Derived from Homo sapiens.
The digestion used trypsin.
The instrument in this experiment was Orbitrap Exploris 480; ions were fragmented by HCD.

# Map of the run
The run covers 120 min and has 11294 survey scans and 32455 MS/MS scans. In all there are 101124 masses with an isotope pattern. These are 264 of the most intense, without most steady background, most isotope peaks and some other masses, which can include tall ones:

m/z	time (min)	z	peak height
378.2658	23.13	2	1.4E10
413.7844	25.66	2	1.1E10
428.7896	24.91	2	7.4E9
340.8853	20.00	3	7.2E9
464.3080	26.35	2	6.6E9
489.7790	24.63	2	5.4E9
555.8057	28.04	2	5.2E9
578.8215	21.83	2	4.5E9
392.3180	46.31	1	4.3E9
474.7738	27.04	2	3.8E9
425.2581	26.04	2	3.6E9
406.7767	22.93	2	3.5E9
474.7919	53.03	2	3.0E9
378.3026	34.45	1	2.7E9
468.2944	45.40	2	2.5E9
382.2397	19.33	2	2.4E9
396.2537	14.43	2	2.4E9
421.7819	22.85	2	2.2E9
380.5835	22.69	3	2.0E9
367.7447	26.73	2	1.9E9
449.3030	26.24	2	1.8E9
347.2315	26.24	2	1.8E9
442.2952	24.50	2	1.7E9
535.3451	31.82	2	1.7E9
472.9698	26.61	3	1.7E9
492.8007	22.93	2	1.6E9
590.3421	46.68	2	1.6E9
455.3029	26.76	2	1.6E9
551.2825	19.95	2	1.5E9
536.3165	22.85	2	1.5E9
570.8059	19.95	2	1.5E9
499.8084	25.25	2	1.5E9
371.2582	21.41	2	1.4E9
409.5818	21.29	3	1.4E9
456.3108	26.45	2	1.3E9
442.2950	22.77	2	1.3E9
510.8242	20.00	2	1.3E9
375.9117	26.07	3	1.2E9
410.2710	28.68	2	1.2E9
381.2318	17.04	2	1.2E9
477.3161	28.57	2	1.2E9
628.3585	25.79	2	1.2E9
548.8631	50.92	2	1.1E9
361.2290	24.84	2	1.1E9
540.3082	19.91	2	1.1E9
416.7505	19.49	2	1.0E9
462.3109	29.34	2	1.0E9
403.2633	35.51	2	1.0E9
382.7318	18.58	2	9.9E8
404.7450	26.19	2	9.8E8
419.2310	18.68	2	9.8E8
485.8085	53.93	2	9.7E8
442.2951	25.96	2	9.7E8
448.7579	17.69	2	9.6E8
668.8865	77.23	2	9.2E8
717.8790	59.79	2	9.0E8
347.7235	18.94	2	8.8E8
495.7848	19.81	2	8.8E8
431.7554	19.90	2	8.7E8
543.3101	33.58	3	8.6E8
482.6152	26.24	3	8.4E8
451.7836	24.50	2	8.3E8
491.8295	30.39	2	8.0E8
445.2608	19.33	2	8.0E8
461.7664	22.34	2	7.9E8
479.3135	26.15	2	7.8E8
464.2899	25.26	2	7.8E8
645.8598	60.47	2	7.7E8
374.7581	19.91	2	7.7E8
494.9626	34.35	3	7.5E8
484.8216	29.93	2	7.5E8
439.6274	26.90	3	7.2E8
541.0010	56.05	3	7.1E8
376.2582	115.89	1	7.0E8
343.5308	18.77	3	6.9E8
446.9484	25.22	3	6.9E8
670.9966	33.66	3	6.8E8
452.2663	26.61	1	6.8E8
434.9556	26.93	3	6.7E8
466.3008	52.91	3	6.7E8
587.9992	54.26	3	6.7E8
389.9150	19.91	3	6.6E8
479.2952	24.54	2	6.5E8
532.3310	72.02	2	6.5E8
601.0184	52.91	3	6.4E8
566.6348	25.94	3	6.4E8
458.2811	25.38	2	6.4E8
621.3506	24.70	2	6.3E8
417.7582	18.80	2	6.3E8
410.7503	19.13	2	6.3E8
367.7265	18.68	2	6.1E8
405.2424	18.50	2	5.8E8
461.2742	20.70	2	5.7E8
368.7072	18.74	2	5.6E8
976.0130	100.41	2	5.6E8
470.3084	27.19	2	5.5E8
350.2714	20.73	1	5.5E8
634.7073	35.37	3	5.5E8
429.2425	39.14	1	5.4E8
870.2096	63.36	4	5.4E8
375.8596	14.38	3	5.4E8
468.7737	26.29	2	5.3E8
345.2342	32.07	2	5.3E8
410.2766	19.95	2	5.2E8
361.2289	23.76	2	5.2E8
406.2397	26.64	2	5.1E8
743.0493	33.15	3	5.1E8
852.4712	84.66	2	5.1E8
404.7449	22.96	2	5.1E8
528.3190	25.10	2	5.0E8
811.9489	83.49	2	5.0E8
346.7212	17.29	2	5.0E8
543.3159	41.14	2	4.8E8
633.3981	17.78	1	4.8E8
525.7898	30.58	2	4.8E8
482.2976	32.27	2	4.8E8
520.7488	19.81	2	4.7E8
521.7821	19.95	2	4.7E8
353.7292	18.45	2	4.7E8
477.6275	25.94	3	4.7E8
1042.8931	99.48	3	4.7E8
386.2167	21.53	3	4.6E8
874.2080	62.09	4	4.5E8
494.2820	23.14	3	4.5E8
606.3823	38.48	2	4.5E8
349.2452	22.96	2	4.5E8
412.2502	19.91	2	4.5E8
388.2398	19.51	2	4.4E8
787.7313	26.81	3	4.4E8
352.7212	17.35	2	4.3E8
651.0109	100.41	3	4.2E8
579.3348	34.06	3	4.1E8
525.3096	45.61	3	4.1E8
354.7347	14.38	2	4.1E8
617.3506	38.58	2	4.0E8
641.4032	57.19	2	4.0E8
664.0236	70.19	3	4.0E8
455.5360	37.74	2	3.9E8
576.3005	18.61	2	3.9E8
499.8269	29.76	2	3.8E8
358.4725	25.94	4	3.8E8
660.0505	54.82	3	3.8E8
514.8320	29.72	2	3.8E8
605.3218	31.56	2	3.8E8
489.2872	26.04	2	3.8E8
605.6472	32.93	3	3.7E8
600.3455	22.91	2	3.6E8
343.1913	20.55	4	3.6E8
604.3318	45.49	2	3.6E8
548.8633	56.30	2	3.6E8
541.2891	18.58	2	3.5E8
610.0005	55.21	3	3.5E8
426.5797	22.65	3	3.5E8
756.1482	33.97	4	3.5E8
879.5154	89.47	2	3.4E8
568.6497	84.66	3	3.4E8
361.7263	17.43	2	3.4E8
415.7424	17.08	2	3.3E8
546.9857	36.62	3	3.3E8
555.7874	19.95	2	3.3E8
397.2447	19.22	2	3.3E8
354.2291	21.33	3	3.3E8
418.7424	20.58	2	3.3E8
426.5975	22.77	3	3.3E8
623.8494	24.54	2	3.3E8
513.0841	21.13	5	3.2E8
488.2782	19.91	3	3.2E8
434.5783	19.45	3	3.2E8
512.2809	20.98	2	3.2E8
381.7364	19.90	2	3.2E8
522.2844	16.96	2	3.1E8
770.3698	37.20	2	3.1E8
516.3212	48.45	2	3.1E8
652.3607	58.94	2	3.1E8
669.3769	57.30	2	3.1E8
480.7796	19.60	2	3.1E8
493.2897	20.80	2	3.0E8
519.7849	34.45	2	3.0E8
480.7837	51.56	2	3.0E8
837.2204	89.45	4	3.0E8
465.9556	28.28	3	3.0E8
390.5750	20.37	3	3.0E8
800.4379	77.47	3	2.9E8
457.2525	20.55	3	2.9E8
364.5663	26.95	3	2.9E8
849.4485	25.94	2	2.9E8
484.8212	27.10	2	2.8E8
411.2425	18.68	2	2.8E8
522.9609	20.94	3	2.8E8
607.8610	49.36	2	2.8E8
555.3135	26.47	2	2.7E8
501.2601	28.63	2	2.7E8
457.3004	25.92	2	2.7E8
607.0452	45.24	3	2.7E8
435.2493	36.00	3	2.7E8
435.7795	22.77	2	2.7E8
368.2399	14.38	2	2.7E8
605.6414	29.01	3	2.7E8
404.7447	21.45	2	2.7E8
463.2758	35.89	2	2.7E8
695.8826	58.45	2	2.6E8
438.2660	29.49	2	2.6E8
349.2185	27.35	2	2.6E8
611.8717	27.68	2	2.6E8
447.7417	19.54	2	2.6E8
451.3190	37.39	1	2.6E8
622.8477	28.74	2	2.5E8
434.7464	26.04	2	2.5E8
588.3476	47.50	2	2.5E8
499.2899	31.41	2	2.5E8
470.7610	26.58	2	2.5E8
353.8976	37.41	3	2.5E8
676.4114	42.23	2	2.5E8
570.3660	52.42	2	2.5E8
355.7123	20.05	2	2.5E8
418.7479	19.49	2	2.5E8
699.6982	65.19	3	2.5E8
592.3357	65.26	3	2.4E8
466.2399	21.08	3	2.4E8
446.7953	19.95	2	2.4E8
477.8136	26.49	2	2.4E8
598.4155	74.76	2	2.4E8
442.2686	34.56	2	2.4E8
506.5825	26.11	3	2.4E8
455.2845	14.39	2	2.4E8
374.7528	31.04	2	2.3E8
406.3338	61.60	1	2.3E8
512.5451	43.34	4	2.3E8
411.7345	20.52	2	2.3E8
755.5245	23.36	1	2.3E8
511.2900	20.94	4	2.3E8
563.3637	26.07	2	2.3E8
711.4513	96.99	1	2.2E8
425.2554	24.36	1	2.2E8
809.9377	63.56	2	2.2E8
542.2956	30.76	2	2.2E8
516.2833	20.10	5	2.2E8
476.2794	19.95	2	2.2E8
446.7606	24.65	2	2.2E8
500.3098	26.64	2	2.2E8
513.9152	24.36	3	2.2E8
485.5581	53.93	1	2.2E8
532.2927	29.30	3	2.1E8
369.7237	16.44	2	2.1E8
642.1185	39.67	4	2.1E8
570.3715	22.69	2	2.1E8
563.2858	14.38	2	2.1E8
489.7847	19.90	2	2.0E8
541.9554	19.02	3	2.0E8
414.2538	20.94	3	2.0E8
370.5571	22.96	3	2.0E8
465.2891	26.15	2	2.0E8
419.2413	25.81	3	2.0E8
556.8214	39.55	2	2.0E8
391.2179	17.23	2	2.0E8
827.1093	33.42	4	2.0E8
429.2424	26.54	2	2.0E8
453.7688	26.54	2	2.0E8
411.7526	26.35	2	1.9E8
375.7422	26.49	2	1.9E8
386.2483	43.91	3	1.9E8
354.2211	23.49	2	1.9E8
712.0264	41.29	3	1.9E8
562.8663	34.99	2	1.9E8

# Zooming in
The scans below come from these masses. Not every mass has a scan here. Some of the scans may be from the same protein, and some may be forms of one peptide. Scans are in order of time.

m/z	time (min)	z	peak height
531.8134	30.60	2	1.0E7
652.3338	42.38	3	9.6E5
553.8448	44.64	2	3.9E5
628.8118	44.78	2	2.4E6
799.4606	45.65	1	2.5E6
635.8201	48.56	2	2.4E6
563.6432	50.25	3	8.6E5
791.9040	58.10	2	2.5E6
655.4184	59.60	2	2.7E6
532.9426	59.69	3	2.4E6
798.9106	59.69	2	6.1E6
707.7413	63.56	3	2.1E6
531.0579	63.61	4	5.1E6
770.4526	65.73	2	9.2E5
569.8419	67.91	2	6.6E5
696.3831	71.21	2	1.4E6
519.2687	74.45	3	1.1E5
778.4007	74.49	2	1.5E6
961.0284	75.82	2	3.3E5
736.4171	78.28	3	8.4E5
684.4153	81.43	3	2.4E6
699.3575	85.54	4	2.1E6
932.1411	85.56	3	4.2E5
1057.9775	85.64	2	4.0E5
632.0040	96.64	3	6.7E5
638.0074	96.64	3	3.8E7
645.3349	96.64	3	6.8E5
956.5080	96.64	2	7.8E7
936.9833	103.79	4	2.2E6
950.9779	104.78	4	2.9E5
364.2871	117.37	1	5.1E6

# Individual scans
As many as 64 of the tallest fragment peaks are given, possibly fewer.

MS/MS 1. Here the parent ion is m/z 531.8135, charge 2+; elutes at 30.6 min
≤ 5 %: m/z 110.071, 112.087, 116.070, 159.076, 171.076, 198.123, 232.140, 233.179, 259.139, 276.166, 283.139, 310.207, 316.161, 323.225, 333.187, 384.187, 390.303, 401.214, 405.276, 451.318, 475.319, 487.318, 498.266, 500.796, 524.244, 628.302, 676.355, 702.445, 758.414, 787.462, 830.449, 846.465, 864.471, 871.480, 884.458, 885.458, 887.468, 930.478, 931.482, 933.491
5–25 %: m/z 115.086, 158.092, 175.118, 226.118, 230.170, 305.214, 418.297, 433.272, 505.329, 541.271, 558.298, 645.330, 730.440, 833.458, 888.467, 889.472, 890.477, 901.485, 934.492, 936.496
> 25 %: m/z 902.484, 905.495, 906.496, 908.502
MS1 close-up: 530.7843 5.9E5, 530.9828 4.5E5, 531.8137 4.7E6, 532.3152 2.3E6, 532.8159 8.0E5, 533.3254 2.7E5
Candidates:
#1 (+304.21)-LSPQGTR, 0.95
From: Latent-transforming growth factor beta-binding protein 4 (LTBP4, Q8N2S1)
Ions assigned: {"Imm-R-NH3": 112.087, "y1-NH3": 158.092, "y1": 175.118, "y2-NH3": 259.139, "y2": 276.166, "internal-PQG": 283.139, "tag ion": 305.214, "y3-NH3": 316.161, "y3": 333.187, "internal-PQGT": 384.187, "a1": 390.303, "b1": 418.297, "b2-H2O": 487.318, "b2": 505.329, "y5-NH3": 541.271, "y5": 558.298, "y6-NH3": 628.302, "y6": 645.330, "a4": 702.445, "b4": 730.440, "b5": 787.462, "b6-NH3": 871.480}

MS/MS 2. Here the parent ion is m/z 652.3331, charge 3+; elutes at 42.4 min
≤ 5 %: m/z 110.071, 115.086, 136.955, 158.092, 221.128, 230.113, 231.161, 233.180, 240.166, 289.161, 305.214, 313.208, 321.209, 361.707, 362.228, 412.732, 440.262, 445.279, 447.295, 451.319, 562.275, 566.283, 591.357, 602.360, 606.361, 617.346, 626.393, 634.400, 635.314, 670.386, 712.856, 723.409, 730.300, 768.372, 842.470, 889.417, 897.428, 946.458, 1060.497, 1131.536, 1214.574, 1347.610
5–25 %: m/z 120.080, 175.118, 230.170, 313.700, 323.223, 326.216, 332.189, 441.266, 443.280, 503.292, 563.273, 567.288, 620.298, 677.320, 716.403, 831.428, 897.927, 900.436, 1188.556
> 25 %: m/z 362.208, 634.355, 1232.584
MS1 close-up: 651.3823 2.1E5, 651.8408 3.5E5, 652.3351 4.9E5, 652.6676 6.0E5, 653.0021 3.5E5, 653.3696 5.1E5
Candidates:
#1 (+304.21)-RFN(+0.98)TANDDNVTQVR, 0.99
From: Catalase (CAT, P04040)
Ions assigned: {"Imm-F": 120.080, "y1-NH3": 158.092, "y1": 175.118, "internal-TQ": 230.113, "b1^2": 231.161, "tag ion": 305.214, "b3^2": 362.208, "b4^2": 412.732, "y4": 503.292, "b2-NH3": 591.357, "y5": 602.360, "b8^2": 620.298, "b9^2": 677.320, "y6": 716.403, "b3": 723.409, "b11-H2O^2": 768.372, "y7": 831.428, "y8": 946.458, "y9": 1060.497, "y10": 1131.536, "y11-H2O": 1214.574, "y11": 1232.584, "y12": 1347.610}

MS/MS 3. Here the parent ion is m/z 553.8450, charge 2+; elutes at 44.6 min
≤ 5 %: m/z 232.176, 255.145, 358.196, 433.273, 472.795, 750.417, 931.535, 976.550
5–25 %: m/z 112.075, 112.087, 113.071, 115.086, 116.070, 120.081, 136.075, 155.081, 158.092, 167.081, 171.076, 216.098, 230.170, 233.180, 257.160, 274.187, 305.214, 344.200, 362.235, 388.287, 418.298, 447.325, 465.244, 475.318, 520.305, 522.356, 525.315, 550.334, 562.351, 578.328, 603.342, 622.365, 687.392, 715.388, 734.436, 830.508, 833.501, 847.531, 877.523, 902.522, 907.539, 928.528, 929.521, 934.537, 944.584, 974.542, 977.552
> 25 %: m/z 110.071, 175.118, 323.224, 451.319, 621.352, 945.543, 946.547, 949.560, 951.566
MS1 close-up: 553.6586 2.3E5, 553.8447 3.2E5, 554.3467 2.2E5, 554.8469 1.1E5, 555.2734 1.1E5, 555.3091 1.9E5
Candidates:
#1 (+304.21)-TNTLVVR, 0.70
#2 something else, 0.30
From: A disintegrin and metalloproteinase with thrombospondin motifs 13 (ADAMTS13, Q76LX8), if the peptide is right
Ions assigned: {"Imm-R-NH3": 112.087, "y1-NH3": 158.092, "y1": 175.118, "y2-NH3": 257.160, "y2": 274.187, "tag ion": 305.214, "b2": 520.305, "b3-H2O": 603.342, "b3": 621.352, "b4": 734.436, "b5": 833.501}

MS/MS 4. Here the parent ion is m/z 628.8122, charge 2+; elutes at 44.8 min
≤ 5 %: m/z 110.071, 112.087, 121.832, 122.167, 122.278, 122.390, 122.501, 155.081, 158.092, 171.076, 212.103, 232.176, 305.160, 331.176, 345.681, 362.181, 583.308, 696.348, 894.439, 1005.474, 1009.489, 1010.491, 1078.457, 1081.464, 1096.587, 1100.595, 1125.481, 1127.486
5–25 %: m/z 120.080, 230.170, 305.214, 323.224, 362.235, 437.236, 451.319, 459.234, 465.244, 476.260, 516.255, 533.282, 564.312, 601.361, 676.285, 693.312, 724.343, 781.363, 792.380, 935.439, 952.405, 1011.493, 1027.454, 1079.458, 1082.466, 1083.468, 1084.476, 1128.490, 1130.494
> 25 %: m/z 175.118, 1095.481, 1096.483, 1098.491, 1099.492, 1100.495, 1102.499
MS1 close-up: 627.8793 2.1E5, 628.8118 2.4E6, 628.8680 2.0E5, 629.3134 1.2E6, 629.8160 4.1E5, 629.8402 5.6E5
Candidates:
#1 (+304.21)-C(+57.02)VC(+57.02)GPGFR, 0.99
From: Latent-transforming growth factor beta-binding protein 4 (LTBP4, Q8N2S1)
Ions assigned: {"Imm-R-NH3": 112.087, "Imm-F": 120.080, "y1-NH3": 158.092, "y1": 175.118, "internal-GPG": 212.103, "y2-NH3": 305.160, "tag ion": 305.214, "y3-NH3": 362.181, "y4-NH3": 459.234, "b1": 465.244, "y4": 476.260, "y5-NH3": 516.255, "y5": 533.282, "b2": 564.312, "y6-NH3": 676.285, "y6": 693.312, "a3": 696.348, "b3": 724.343, "b4": 781.363, "y7": 792.380, "b6": 935.439}

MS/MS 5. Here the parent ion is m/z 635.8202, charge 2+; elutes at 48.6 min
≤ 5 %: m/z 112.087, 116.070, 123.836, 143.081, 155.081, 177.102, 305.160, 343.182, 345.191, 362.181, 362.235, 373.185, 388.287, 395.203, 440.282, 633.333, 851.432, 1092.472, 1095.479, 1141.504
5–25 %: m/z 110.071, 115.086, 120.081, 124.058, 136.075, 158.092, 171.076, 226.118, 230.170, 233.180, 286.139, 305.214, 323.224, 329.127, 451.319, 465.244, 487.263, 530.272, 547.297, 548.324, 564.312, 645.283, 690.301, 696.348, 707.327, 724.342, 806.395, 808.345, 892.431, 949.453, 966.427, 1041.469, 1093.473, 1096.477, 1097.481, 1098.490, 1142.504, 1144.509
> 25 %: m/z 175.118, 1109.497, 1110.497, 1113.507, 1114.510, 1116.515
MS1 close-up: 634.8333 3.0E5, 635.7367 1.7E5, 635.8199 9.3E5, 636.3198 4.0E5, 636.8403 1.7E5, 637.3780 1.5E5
Candidates:
#1 (+304.21)-C(+57.02)VC(+57.02)PAGFR, 0.99
From: Latent-transforming growth factor beta-binding protein 4 (LTBP4, Q8N2S1)
Ions assigned: {"Imm-R-NH3": 112.087, "Imm-F": 120.081, "y1-NH3": 158.092, "y1": 175.118, "internal-PAG": 226.118, "y2-NH3": 305.160, "tag ion": 305.214, "internal-C(+57.02)PA": 329.127, "y3-NH3": 362.181, "internal-PAGF": 373.185, "b1": 465.244, "y5-NH3": 530.272, "y5": 547.297, "b2": 564.312, "y6-NH3": 690.301, "a3": 696.348, "y6": 707.327, "b3": 724.342, "y7": 806.395, "b5": 892.431, "b6": 949.453}

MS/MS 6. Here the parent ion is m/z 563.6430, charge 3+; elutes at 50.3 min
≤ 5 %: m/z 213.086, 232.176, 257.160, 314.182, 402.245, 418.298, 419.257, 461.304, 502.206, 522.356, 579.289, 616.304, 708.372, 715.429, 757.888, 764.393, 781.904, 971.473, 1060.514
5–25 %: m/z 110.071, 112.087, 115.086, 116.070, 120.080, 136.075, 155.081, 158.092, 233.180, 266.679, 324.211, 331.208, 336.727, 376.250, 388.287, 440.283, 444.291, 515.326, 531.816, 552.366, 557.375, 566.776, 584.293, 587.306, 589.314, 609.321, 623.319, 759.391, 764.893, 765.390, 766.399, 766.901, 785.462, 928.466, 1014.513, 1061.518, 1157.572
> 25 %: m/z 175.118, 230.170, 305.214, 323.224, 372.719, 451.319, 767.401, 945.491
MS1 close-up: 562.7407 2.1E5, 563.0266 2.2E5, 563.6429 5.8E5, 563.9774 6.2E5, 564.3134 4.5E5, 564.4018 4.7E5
Candidates:
#1 (+304.21)-ARPN(+0.98)C(+57.02)GGNLLGVR, 0.99
From: Aggrecan core protein (ACAN, P16112)
Ions assigned: {"Imm-R-NH3": 112.087, "y1-NH3": 158.092, "y1": 175.118, "internal-PN(+0.98)": 213.086, "y2-NH3": 257.160, "b2^2": 266.679, "tag ion": 305.214, "y3-NH3": 314.182, "y3": 331.208, "b4^2": 372.719, "b1": 376.250, "y4": 444.291, "b2-NH3": 515.326, "y5": 557.375, "b8^2": 566.776, "y11^2": 579.289, "b9^2": 623.319, "b11^2": 708.372, "y8": 785.462, "y9-NH3": 928.466, "y9": 945.491, "y10": 1060.514, "y10+i": 1061.518, "y11": 1157.572}

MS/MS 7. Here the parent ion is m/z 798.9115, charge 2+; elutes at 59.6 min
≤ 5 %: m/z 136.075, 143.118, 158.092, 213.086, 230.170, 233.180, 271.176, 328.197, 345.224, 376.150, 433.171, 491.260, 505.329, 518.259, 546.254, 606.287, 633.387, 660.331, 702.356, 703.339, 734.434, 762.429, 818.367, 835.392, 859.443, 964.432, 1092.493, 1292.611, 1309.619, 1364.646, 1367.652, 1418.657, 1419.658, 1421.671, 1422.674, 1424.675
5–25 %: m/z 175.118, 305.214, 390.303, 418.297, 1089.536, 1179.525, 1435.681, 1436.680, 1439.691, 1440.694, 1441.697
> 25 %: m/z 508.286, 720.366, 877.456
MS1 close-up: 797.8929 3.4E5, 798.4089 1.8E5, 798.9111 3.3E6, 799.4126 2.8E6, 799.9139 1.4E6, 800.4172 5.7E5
Candidates:
#1 (+304.21)-LSQEDPDYGIR, 0.99
From: Catalase (CAT, P04040)
Ions assigned: {"Imm-Y": 136.075, "y1-NH3": 158.092, "y1": 175.118, "internal-DP": 213.086, "y2-NH3": 271.176, "tag ion": 305.214, "y3-NH3": 328.197, "y3": 345.224, "internal-PDY": 376.150, "a1": 390.303, "b1": 418.297, "internal-PDYG": 433.171, "y4-NH3": 491.260, "b2": 505.329, "y4": 508.286, "internal-PDYGI": 546.254, "y5-NH3": 606.287, "b3": 633.387, "y6-H2O": 702.356, "y6-NH3": 703.339, "y6": 720.366, "a4": 734.434, "b4": 762.429, "y7-NH3": 818.367, "y7": 835.392, "b5-H2O": 859.443, "b5": 877.456, "y8": 964.432, "b7": 1089.536, "y9": 1092.493, "y10": 1179.525, "b9": 1309.619}

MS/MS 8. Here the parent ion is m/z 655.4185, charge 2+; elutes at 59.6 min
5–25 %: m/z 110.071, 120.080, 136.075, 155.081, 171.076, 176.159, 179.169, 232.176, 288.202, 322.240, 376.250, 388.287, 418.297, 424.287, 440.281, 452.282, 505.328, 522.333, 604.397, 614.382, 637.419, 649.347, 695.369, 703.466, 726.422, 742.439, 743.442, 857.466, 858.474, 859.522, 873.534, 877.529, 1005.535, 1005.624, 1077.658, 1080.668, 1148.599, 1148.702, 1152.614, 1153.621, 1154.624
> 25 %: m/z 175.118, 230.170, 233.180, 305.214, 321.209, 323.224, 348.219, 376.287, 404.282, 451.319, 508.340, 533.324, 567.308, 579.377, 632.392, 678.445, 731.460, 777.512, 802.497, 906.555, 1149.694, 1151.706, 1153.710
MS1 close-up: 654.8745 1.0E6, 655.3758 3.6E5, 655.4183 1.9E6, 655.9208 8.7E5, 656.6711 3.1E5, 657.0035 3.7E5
Candidates:
#1 (+304.21)-VQ(+0.98)VVAGK(+304.21), 0.99
From: Kininogen-1 (KNG1, P01042)
Ions assigned: {"tag ion": 305.214, "a1": 376.287, "b1": 404.282, "y1": 451.319, "a2": 505.328, "y2": 508.340, "b2": 533.324, "y3": 579.377, "a3": 604.397, "b3-H2O": 614.382, "b3": 632.392, "y4": 678.445, "a4": 703.466, "b4": 731.460, "y5": 777.512, "b5": 802.497, "b6": 859.522, "y6": 906.555}

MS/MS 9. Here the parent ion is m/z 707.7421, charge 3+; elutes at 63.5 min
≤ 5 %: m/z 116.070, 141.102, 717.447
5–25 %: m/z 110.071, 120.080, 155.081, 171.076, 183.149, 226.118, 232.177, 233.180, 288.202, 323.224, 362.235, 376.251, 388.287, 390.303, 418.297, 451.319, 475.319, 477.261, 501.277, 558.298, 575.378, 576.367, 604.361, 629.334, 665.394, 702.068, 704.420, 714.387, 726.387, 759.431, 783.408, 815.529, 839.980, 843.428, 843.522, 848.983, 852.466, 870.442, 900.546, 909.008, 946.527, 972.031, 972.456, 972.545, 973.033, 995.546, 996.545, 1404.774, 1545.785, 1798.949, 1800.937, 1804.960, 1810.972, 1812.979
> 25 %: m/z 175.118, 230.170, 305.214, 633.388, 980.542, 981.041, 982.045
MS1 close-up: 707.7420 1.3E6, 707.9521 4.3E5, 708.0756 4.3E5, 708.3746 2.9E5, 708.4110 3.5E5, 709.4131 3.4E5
Candidates:
#1 (+304.21)-IGEIK(+304.21)EETTSHLR, 0.99
From: a variant or close relative of Kininogen-1 (KNG1, P01042)
Ions assigned: {"Imm-H": 110.071, "y1": 175.118, "y2": 288.202, "tag ion": 305.214, "a1": 390.303, "b1": 418.297, "b2": 475.319, "b5^2": 575.378, "a3": 576.367, "b3": 604.361, "prec-NH3^3": 702.068, "b7^2": 704.420, "y6": 714.387, "b4": 717.447, "y10^2": 759.431, "b10-H2O^2": 839.980, "y7": 843.428, "b10^2": 848.983, "y12^2": 852.466, "y9": 1404.774}

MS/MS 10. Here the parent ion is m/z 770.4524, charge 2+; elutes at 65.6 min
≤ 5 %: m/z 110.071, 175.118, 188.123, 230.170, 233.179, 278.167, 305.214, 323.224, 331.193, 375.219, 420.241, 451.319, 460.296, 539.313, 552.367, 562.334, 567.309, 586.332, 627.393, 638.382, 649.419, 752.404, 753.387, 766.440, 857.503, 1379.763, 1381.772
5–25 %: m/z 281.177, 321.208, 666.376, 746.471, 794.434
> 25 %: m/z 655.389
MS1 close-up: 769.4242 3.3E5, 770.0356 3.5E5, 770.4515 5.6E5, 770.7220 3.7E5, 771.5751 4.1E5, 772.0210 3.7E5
Candidates:
#1 (+304.21)-DFVQPPTK(+304.21), 0.99
From: Kininogen-1 (KNG1, P01042)
Ions assigned: {"tag ion": 305.214, "b1": 420.241, "y1": 451.319, "a2": 539.313, "y2": 552.367, "b2": 567.309, "a3": 638.382, "y3": 649.419, "b3": 666.376, "y4": 746.471, "a4": 766.440, "b4": 794.434, "y5-NH3": 857.503}

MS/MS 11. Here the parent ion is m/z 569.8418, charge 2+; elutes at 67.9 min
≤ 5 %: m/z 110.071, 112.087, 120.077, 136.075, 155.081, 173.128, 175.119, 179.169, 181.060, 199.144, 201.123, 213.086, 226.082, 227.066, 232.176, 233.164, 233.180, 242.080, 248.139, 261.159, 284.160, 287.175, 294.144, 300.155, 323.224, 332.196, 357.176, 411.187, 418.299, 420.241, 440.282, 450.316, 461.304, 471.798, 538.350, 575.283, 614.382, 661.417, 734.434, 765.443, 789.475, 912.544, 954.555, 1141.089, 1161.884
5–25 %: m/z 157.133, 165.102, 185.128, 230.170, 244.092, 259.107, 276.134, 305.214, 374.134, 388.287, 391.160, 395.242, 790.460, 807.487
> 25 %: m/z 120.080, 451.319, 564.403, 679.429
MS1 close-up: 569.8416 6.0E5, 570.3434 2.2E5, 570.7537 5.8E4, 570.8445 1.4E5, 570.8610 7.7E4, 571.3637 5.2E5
Candidates:
#1 ALFQDIK(+304.21), 0.95
From: Ferritin light chain (FTL, P02792)
Ions assigned: {"Imm-F": 120.080, "a2": 157.133, "b2": 185.128, "internal-LF-CO": 233.164, "internal-QD": 244.092, "internal-FQ-CO": 248.139, "internal-LF": 261.159, "internal-FQ": 276.134, "tag ion": 305.214, "b3": 332.196, "internal-QDI": 357.176, "internal-FQD": 391.160, "y4-H2O^2": 395.242, "y1": 451.319, "y2": 564.403, "b5": 575.283, "y3-H2O": 661.417, "y3": 679.429, "y4-H2O": 789.475, "y4-NH3": 790.460, "y4": 807.487, "y5": 954.555}

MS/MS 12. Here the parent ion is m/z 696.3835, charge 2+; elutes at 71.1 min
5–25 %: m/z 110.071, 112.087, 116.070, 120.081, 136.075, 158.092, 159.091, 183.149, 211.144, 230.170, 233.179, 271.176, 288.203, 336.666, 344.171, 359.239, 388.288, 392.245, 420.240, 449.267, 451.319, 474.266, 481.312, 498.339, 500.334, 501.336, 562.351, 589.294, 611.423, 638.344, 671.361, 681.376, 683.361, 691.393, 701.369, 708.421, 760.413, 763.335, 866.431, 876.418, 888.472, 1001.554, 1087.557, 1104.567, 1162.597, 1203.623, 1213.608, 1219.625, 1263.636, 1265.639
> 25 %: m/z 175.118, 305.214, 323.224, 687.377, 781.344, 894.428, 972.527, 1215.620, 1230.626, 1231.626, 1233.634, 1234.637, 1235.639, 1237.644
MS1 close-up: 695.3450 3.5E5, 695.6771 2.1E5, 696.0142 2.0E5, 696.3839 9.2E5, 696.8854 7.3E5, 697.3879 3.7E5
Candidates:
#1 (+304.21)-DGGC(+57.02)SLPILR, 0.99
From: Latent-transforming growth factor beta-binding protein 4 (LTBP4, Q8N2S1)
Ions assigned: {"Imm-R-NH3": 112.087, "y1-NH3": 158.092, "y1": 175.118, "y2-NH3": 271.176, "y2": 288.203, "tag ion": 305.214, "a1": 392.245, "b1": 420.240, "a2": 449.267, "y4-NH3": 481.312, "y4": 498.339, "y5": 611.423, "prec-H2O^2": 687.377, "b5-H2O": 763.335, "b5": 781.344, "a6": 866.431, "b6-H2O": 876.418, "b6": 894.428, "y9": 972.527, "b8": 1104.567}

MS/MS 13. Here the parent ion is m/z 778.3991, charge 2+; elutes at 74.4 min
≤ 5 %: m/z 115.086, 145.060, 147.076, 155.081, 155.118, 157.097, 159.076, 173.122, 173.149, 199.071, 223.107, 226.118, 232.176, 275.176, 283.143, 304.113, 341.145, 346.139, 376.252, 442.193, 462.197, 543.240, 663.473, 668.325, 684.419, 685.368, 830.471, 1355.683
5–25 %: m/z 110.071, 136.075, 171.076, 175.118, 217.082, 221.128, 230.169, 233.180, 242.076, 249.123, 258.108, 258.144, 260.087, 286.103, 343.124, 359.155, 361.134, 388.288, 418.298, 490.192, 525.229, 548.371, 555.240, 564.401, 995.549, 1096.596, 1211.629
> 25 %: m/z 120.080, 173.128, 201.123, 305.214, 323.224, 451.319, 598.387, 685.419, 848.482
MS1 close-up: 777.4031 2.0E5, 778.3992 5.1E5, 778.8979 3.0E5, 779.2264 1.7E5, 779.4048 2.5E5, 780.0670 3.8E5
Candidates:
#1 TVGSDTFYSFK(+304.21), 0.99
From: Kininogen-1 (KNG1, P01042)
Ions assigned: {"Imm-F": 120.080, "Imm-Y": 136.075, "internal-GS": 145.060, "internal-VG": 157.097, "a2": 173.128, "internal-DT-H2O": 199.071, "b2": 201.123, "internal-DT": 217.082, "internal-TF-CO": 221.128, "internal-GSD-H2O": 242.076, "internal-TF": 249.123, "b3": 258.144, "internal-GSD": 260.087, "internal-SDT-H2O": 286.103, "internal-SDT": 304.113, "tag ion": 305.214, "internal-VGSD": 359.155, "internal-GSDT": 361.134, "b5-H2O": 442.193, "y1": 451.319, "b6-H2O": 543.240, "y2": 598.387, "y3": 685.419, "y4-H2O": 830.471, "y4": 848.482, "y5": 995.549, "y6": 1096.596, "y7": 1211.629, "y9": 1355.683}

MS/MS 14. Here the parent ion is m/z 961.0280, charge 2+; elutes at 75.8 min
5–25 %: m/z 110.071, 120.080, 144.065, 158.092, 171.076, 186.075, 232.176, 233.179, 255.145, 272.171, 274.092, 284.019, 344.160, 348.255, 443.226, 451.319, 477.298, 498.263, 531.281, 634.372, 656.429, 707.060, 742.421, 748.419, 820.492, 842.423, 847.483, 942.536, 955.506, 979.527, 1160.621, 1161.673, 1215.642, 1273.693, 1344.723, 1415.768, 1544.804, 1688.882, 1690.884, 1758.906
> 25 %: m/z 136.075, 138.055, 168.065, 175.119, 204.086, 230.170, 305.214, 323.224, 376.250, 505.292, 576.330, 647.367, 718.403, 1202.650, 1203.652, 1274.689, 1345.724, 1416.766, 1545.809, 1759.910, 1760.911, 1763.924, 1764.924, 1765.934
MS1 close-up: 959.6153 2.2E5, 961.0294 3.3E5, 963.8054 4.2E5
Candidates:
#1 (+304.21)-AEAAAPYTVLAQSAPR with an M+1 precursor, 0.99
From: Latent-transforming growth factor beta-binding protein 4 (LTBP4, Q8N2S1)
Ions assigned: {"Imm-Y": 136.075, "y1-NH3": 158.092, "y1": 175.119, "y2-NH3": 255.145, "y2": 272.171, "tag ion": 305.214, "a1": 348.255, "b1": 376.250, "a2": 477.298, "b2": 505.292, "b3": 576.330, "b4": 647.367, "b5": 718.403, "y7": 742.421, "y9": 942.536, "b9-H2O": 1160.621, "y11": 1202.650, "y11+i": 1203.652, "y12": 1273.693, "y12+i": 1274.689, "y13": 1344.723, "y13+i": 1345.724, "y14": 1415.768, "y14+i": 1416.766, "y15": 1544.804, "y15+i": 1545.809}

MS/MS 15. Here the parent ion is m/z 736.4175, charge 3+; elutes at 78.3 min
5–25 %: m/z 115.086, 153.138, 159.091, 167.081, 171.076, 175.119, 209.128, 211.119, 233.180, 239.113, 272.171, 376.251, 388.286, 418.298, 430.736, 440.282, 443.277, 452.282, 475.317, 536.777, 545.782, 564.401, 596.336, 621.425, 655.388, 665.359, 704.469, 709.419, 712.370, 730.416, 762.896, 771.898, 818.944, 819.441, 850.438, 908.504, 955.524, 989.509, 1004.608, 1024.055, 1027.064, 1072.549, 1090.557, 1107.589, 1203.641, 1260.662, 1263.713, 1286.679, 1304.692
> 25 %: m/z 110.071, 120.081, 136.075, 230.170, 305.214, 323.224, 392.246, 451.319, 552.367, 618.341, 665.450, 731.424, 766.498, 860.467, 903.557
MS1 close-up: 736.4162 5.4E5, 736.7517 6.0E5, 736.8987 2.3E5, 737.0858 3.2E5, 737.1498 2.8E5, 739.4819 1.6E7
Candidates:
#1 (+304.21)-SPELEETLTHTITK(+304.21), 0.99
From: Kininogen-1 (KNG1, P01042)
Ions assigned: {"Imm-H": 110.071, "internal-TH-CO": 211.119, "internal-TH": 239.113, "tag ion": 305.214, "b1": 392.246, "y5-H2O^2": 443.277, "y1": 451.319, "y5^2": 452.282, "y2": 552.367, "b3": 618.341, "y3": 665.450, "b10-H2O^2": 712.370, "prec-H2O^3": 730.416, "b4": 731.424, "b11-H2O^2": 762.896, "y4": 766.498, "b11^2": 771.898, "b12-H2O^2": 819.441, "b5": 860.467, "y5": 903.557, "y13^2": 908.504, "b6": 989.509, "y6": 1004.608, "b7-H2O": 1072.549, "b7": 1090.557, "b8": 1203.641, "b9-H2O": 1286.679, "b9": 1304.692}

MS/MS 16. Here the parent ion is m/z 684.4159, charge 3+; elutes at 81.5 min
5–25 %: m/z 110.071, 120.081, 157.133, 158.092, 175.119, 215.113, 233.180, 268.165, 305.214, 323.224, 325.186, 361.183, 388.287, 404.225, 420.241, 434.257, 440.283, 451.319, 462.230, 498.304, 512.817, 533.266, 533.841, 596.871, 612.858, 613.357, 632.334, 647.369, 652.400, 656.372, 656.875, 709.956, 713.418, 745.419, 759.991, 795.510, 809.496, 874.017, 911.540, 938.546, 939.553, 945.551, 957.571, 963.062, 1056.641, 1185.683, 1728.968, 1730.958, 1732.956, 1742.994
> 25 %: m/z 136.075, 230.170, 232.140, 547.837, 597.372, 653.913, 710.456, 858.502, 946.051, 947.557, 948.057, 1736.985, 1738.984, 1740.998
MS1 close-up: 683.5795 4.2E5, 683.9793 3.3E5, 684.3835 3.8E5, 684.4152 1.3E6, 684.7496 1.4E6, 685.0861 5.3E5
Candidates:
#1 (+304.21)-EK(+304.21)EVVLLVATEGR, 0.99
From: Aggrecan core protein (ACAN, P16112)
Ions assigned: {"y1-NH3": 158.092, "y1": 175.119, "y2-NH3": 215.113, "y2": 232.140, "tag ion": 305.214, "y3": 361.183, "b1": 434.257, "y4": 462.230, "b3^2": 498.304, "y5": 533.266, "b4^2": 547.837, "b5^2": 597.372, "y6": 632.334, "b6^2": 653.913, "b7^2": 710.456, "y7": 745.419, "b8^2": 759.991, "b9^2": 795.510, "y12^2": 809.496, "y8": 858.502, "y9-H2O": 939.553, "y9": 957.571, "y10": 1056.641, "y11": 1185.683}

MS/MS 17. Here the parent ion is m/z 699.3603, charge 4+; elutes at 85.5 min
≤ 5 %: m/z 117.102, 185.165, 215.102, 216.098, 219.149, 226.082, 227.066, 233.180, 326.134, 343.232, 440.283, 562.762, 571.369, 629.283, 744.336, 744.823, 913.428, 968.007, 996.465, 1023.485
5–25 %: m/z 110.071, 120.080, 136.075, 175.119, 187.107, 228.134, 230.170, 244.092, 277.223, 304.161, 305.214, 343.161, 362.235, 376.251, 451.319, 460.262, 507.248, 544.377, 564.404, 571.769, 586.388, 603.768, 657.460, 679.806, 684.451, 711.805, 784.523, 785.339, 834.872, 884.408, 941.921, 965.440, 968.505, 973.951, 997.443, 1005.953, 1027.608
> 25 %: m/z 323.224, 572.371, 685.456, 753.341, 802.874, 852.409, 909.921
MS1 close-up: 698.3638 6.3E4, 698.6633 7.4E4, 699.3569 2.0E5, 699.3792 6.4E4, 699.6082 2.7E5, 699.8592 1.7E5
Candidates:
#1 (+304.21)-GPLLVQDVVFTDEM(+15.99)AHFDRER, 0.99
From: Catalase (CAT, P04040)
Ions assigned: {"Imm-H": 110.071, "Imm-F": 120.080, "y1": 175.119, "internal-DV-CO": 187.107, "internal-DV": 215.102, "internal-QD-CO": 216.098, "internal-VQ": 228.134, "internal-QD": 244.092, "y2": 304.161, "tag ion": 305.214, "internal-VQD": 343.161, "b1": 362.235, "y3": 460.262, "a3": 544.377, "y9-CH4SO^2": 571.769, "b3": 572.371, "y9^2": 603.768, "a4": 657.460, "y11-CH4SO^2": 679.806, "b4": 685.456, "y11^2": 711.805, "y12-CH4SO^2": 753.341, "b5": 784.523, "y12^2": 785.339, "y13-CH4SO^2": 802.874, "y13^2": 834.872, "y14-CH4SO^2": 852.409, "y14^2": 884.408, "y15-CH4SO^2": 909.921, "y7-NH3": 913.428, "y15^2": 941.921, "y16-CH4SO^2": 973.951, "y16-NH3^2": 997.443, "y16^2": 1005.953, "b7": 1027.608}

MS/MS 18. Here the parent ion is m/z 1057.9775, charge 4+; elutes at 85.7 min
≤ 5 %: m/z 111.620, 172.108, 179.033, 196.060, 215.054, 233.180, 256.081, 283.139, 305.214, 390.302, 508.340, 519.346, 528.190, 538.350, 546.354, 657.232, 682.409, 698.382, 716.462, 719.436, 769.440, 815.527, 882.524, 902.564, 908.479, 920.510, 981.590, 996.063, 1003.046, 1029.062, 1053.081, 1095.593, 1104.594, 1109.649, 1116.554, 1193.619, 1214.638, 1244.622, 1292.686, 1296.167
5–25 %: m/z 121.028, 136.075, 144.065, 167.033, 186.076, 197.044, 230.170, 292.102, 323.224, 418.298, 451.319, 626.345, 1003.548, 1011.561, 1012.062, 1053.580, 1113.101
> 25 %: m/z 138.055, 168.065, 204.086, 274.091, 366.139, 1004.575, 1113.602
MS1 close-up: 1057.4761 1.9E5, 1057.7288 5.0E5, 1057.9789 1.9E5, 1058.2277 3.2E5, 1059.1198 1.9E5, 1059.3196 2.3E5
Candidates:
#1 (+304.21)-ITYSIVQTN(+2204.77)C(+57.02)SK(+304.21) with an M+2 precursor, 0.90
From: Kininogen-1 (KNG1, P01042)
Ions assigned: {"Imm-Y": 136.075, "HexNAc fragment oxonium": 138.055, "HexNAc fragment oxonium": 144.065, "HexNAc-2H2O oxonium": 168.065, "HexNAc-H2O oxonium": 186.076, "HexNAc oxonium": 204.086, "NeuAc-H2O oxonium": 274.091, "NeuAc oxonium": 292.102, "tag ion": 305.214, "HexHexNAc oxonium": 366.139, "a1": 390.302, "b1": 418.298, "y1": 451.319, "b2": 519.346, "Hex2HexNAc oxonium": 528.190, "y2": 538.350, "HexHexNAcNeuAc oxonium": 657.232, "b3": 682.409, "y3": 698.382, "b4": 769.440, "b5": 882.524, "b6": 981.590, "Y0^2": 1011.561, "Y0^2+i": 1012.062, "b7": 1109.649, "Y1^2": 1113.101, "Y1^2+i": 1113.602, "Y2^2": 1214.638}

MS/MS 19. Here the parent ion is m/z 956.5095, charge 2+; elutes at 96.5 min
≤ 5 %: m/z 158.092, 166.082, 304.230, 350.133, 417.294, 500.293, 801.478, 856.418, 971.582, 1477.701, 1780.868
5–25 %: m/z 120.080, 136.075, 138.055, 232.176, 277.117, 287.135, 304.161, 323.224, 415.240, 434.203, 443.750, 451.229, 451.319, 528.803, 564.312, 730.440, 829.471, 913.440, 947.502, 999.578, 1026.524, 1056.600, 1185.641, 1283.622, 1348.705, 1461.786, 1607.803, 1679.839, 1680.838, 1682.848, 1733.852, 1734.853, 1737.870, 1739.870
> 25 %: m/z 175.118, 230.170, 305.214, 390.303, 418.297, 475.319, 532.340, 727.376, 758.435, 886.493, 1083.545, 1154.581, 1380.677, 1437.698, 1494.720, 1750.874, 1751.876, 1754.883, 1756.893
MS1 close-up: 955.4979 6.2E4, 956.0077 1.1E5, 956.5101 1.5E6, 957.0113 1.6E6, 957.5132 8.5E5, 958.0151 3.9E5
Candidates:
#1 (+304.21)-LGGPEAGLGEYLFER, 0.99
From: Ferritin light chain (FTL, P02792)
Ions assigned: {"Imm-F": 120.080, "Imm-Y": 136.075, "y1-NH3": 158.092, "y1": 175.118, "internal-FE": 277.117, "y2-NH3": 287.135, "y2": 304.161, "tag ion": 305.214, "internal-GEY": 350.133, "a1": 390.303, "b1": 418.297, "y3-NH3": 434.203, "y3": 451.229, "b2": 475.319, "b3": 532.340, "y4": 564.312, "y5": 727.376, "a5": 730.440, "b5": 758.435, "a6": 801.478, "b6": 829.471, "y6": 856.418, "b7": 886.493, "y7": 913.440, "prec-H2O^2": 947.502, "a8": 971.582, "b8": 999.578, "y8": 1026.524, "b9": 1056.600, "y9": 1083.545, "y10": 1154.581, "b10": 1185.641, "y11": 1283.622, "b11": 1348.705, "y12": 1380.677, "y13": 1437.698, "b12": 1461.786, "y14-NH3": 1477.701, "y14": 1494.720}

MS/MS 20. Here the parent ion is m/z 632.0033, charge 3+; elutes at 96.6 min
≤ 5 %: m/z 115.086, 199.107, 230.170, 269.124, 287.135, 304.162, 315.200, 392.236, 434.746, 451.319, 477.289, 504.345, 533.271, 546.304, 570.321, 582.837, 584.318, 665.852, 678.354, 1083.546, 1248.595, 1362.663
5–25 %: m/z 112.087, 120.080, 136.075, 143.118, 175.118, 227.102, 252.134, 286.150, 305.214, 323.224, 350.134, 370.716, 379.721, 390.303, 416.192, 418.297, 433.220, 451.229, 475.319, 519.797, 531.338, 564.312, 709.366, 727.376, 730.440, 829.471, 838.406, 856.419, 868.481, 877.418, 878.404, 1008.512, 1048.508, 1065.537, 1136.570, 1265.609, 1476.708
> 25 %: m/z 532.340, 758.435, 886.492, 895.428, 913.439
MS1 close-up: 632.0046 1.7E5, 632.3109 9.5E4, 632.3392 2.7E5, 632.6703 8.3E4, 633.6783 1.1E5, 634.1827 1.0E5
Candidates: no confident match

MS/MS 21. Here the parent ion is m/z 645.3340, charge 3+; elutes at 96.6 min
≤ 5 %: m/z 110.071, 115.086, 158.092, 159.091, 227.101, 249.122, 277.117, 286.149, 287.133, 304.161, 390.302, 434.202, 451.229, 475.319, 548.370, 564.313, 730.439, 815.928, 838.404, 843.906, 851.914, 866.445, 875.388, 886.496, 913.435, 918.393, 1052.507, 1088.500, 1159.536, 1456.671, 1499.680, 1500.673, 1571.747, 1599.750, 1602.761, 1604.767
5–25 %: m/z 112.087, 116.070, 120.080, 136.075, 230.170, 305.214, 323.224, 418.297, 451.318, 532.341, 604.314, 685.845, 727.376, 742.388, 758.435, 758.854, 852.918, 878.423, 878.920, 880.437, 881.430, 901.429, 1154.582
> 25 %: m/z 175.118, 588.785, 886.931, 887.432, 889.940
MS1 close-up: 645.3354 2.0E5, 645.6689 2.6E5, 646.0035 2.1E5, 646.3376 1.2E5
Against scan 19, the neutral mass is about 21.98 Da heavier. The peaks in common include that scan's b3, b5, b7, y1, y2, y3, y4 and y5.
Candidates:
#1 (+304.21)-LGGPEAGLGEYLFER with a sodium ion in place of a proton (+21.982 Da) (unlocalised), 0.90
From: Ferritin light chain (FTL, P02792)
Ions assigned: {"Imm-R-NH3": 112.087, "Imm-F": 120.080, "Imm-Y": 136.075, "y1-NH3": 158.092, "y1": 175.118, "y2-H2O": 286.149, "y2-NH3": 287.133, "y2": 304.161, "tag ion": 305.214, "a1": 390.302, "b1": 418.297, "y3-NH3": 434.202, "y3": 451.229, "b2": 475.319, "b3": 532.341, "y4": 564.313, "y10^2": 588.785, "y5": 727.376, "a5": 730.439, "b5": 758.435, "y14^2": 758.854, "b7": 886.496, "y7-NH3": 918.393, "y9-NH3": 1088.500, "y10-NH3": 1159.536, "y14-NH3": 1499.680, "y14-NH3+i": 1500.673}

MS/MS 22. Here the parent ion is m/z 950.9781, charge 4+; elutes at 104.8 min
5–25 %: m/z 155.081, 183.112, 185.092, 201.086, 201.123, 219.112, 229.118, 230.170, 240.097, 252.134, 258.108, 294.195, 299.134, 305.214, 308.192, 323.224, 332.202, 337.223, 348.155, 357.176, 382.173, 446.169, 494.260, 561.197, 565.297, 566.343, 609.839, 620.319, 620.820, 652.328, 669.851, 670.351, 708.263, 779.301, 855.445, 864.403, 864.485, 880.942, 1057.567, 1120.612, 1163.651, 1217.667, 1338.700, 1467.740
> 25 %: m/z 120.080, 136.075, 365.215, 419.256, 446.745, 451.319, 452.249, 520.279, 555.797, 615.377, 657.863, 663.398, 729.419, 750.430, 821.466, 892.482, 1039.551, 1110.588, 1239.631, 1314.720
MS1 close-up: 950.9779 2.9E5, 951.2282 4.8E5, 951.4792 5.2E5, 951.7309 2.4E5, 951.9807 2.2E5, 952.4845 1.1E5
Candidates:
#1 (+304.21)-NPVNYFAEVEQIAFDPSNM(+15.99)PPGIEASPDK(+304.21), 0.99
From: Catalase (CAT, P04040)
Ions assigned: {"Imm-F": 120.080, "Imm-Y": 136.075, "internal-PG": 155.081, "internal-PS": 185.092, "internal-AE": 201.086, "internal-EV-CO": 201.123, "internal-FA": 219.112, "internal-EV": 229.118, "internal-EQ-H2O": 240.097, "internal-PPG": 252.134, "internal-EQ": 258.108, "internal-PSN": 299.134, "tag ion": 305.214, "y3^2": 332.202, "internal-FAE": 348.155, "internal-VEQ": 357.176, "internal-PPGI": 365.215, "internal-YFA": 382.173, "b1": 419.256, "internal-PSNM(+15.99)": 446.169, "y1": 451.319, "internal-PPGIE": 494.260, "internal-PPGIEA": 565.297, "y2": 566.343, "b3": 615.377, "y10^2": 657.863, "y3": 663.398, "b4": 729.419, "y4": 750.430, "y5": 821.466, "a5": 864.485, "b5": 892.482, "b6": 1039.551, "b7": 1110.588, "y8": 1120.612, "y9": 1217.667, "b8": 1239.631, "y10": 1314.720, "b9": 1338.700, "b10": 1467.740}

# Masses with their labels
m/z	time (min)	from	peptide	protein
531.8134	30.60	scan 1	(+304.21)-LSPQGTR	LTBP4
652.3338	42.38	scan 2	(+304.21)-RFN(+0.98)TANDDNVTQVR	CAT
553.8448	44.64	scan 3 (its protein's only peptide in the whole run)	(+304.21)-TNTLVVR (uncertain)	ADAMTS13, if the peptide is right (rests on one peptide)
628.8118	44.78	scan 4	(+304.21)-C(+57.02)VC(+57.02)GPGFR	LTBP4
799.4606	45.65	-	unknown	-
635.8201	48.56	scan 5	(+304.21)-C(+57.02)VC(+57.02)PAGFR	LTBP4
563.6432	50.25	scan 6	(+304.21)-ARPN(+0.98)C(+57.02)GGNLLGVR	ACAN
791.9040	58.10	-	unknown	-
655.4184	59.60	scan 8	(+304.21)-VQ(+0.98)VVAGK(+304.21)	KNG1
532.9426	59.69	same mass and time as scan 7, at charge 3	(+304.21)-LSQEDPDYGIR	CAT
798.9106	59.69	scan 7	(+304.21)-LSQEDPDYGIR	CAT
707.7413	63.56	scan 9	(+304.21)-IGEIK(+304.21)EETTSHLR	a variant or close relative of KNG1
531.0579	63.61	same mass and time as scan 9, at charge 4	(+304.21)-IGEIK(+304.21)EETTSHLR	a variant or close relative of KNG1
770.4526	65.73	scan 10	(+304.21)-DFVQPPTK(+304.21)	KNG1
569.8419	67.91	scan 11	ALFQDIK(+304.21)	FTL
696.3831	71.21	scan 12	(+304.21)-DGGC(+57.02)SLPILR	LTBP4
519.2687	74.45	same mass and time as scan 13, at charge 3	TVGSDTFYSFK(+304.21)	KNG1
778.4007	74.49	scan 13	TVGSDTFYSFK(+304.21)	KNG1
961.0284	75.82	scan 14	(+304.21)-AEAAAPYTVLAQSAPR with an M+1 precursor	LTBP4
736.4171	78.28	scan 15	(+304.21)-SPELEETLTHTITK(+304.21)	KNG1
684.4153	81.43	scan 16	(+304.21)-EK(+304.21)EVVLLVATEGR	ACAN
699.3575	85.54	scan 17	(+304.21)-GPLLVQDVVFTDEM(+15.99)AHFDRER	CAT
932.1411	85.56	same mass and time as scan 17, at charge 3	(+304.21)-GPLLVQDVVFTDEM(+15.99)AHFDRER	CAT
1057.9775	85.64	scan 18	(+304.21)-ITYSIVQTN(+2204.77)C(+57.02)SK(+304.21) with an M+2 precursor	KNG1
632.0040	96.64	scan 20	unknown	-
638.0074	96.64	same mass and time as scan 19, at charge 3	(+304.21)-LGGPEAGLGEYLFER	FTL
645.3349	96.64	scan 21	(+304.21)-LGGPEAGLGEYLFER with a sodium ion in place of a proton (+21.982 Da); the site is not settled	FTL
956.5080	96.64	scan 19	(+304.21)-LGGPEAGLGEYLFER	FTL
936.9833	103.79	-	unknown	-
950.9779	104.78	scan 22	(+304.21)-NPVNYFAEVEQIAFDPSNM(+15.99)PPGIEASPDK(+304.21)	CAT
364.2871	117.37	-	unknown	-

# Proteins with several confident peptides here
- Scans 1, 4, 5, 12 and 14: 5 peptides of Latent-transforming growth factor beta-binding protein 4 (LTBP4, Q8N2S1). These scans cover residues 261-276, 415-424, 578-584, 612-619 and 696-703 of its 1624 residues.
- Scans 2, 7, 17 and 22: 4 peptides of Catalase (CAT, P04040). These scans cover residues 48-68, 253-263, 321-349 and 431-444 of its 527 residues.
- Scans 6 and 16: 2 peptides of Aggrecan core protein (ACAN, P16112). These scans cover residues 81-93 and 314-326 of its 2530 residues.
- Scans 8, 9, 10, 13, 15 and 18: 6 peptides of Kininogen-1 (KNG1, P01042) or of its close relatives.
- Scans 11, 19 and 21: 2 peptides of Ferritin light chain (FTL, P02792). These scans cover residues 77-83 and 155-169 of its 175 residues.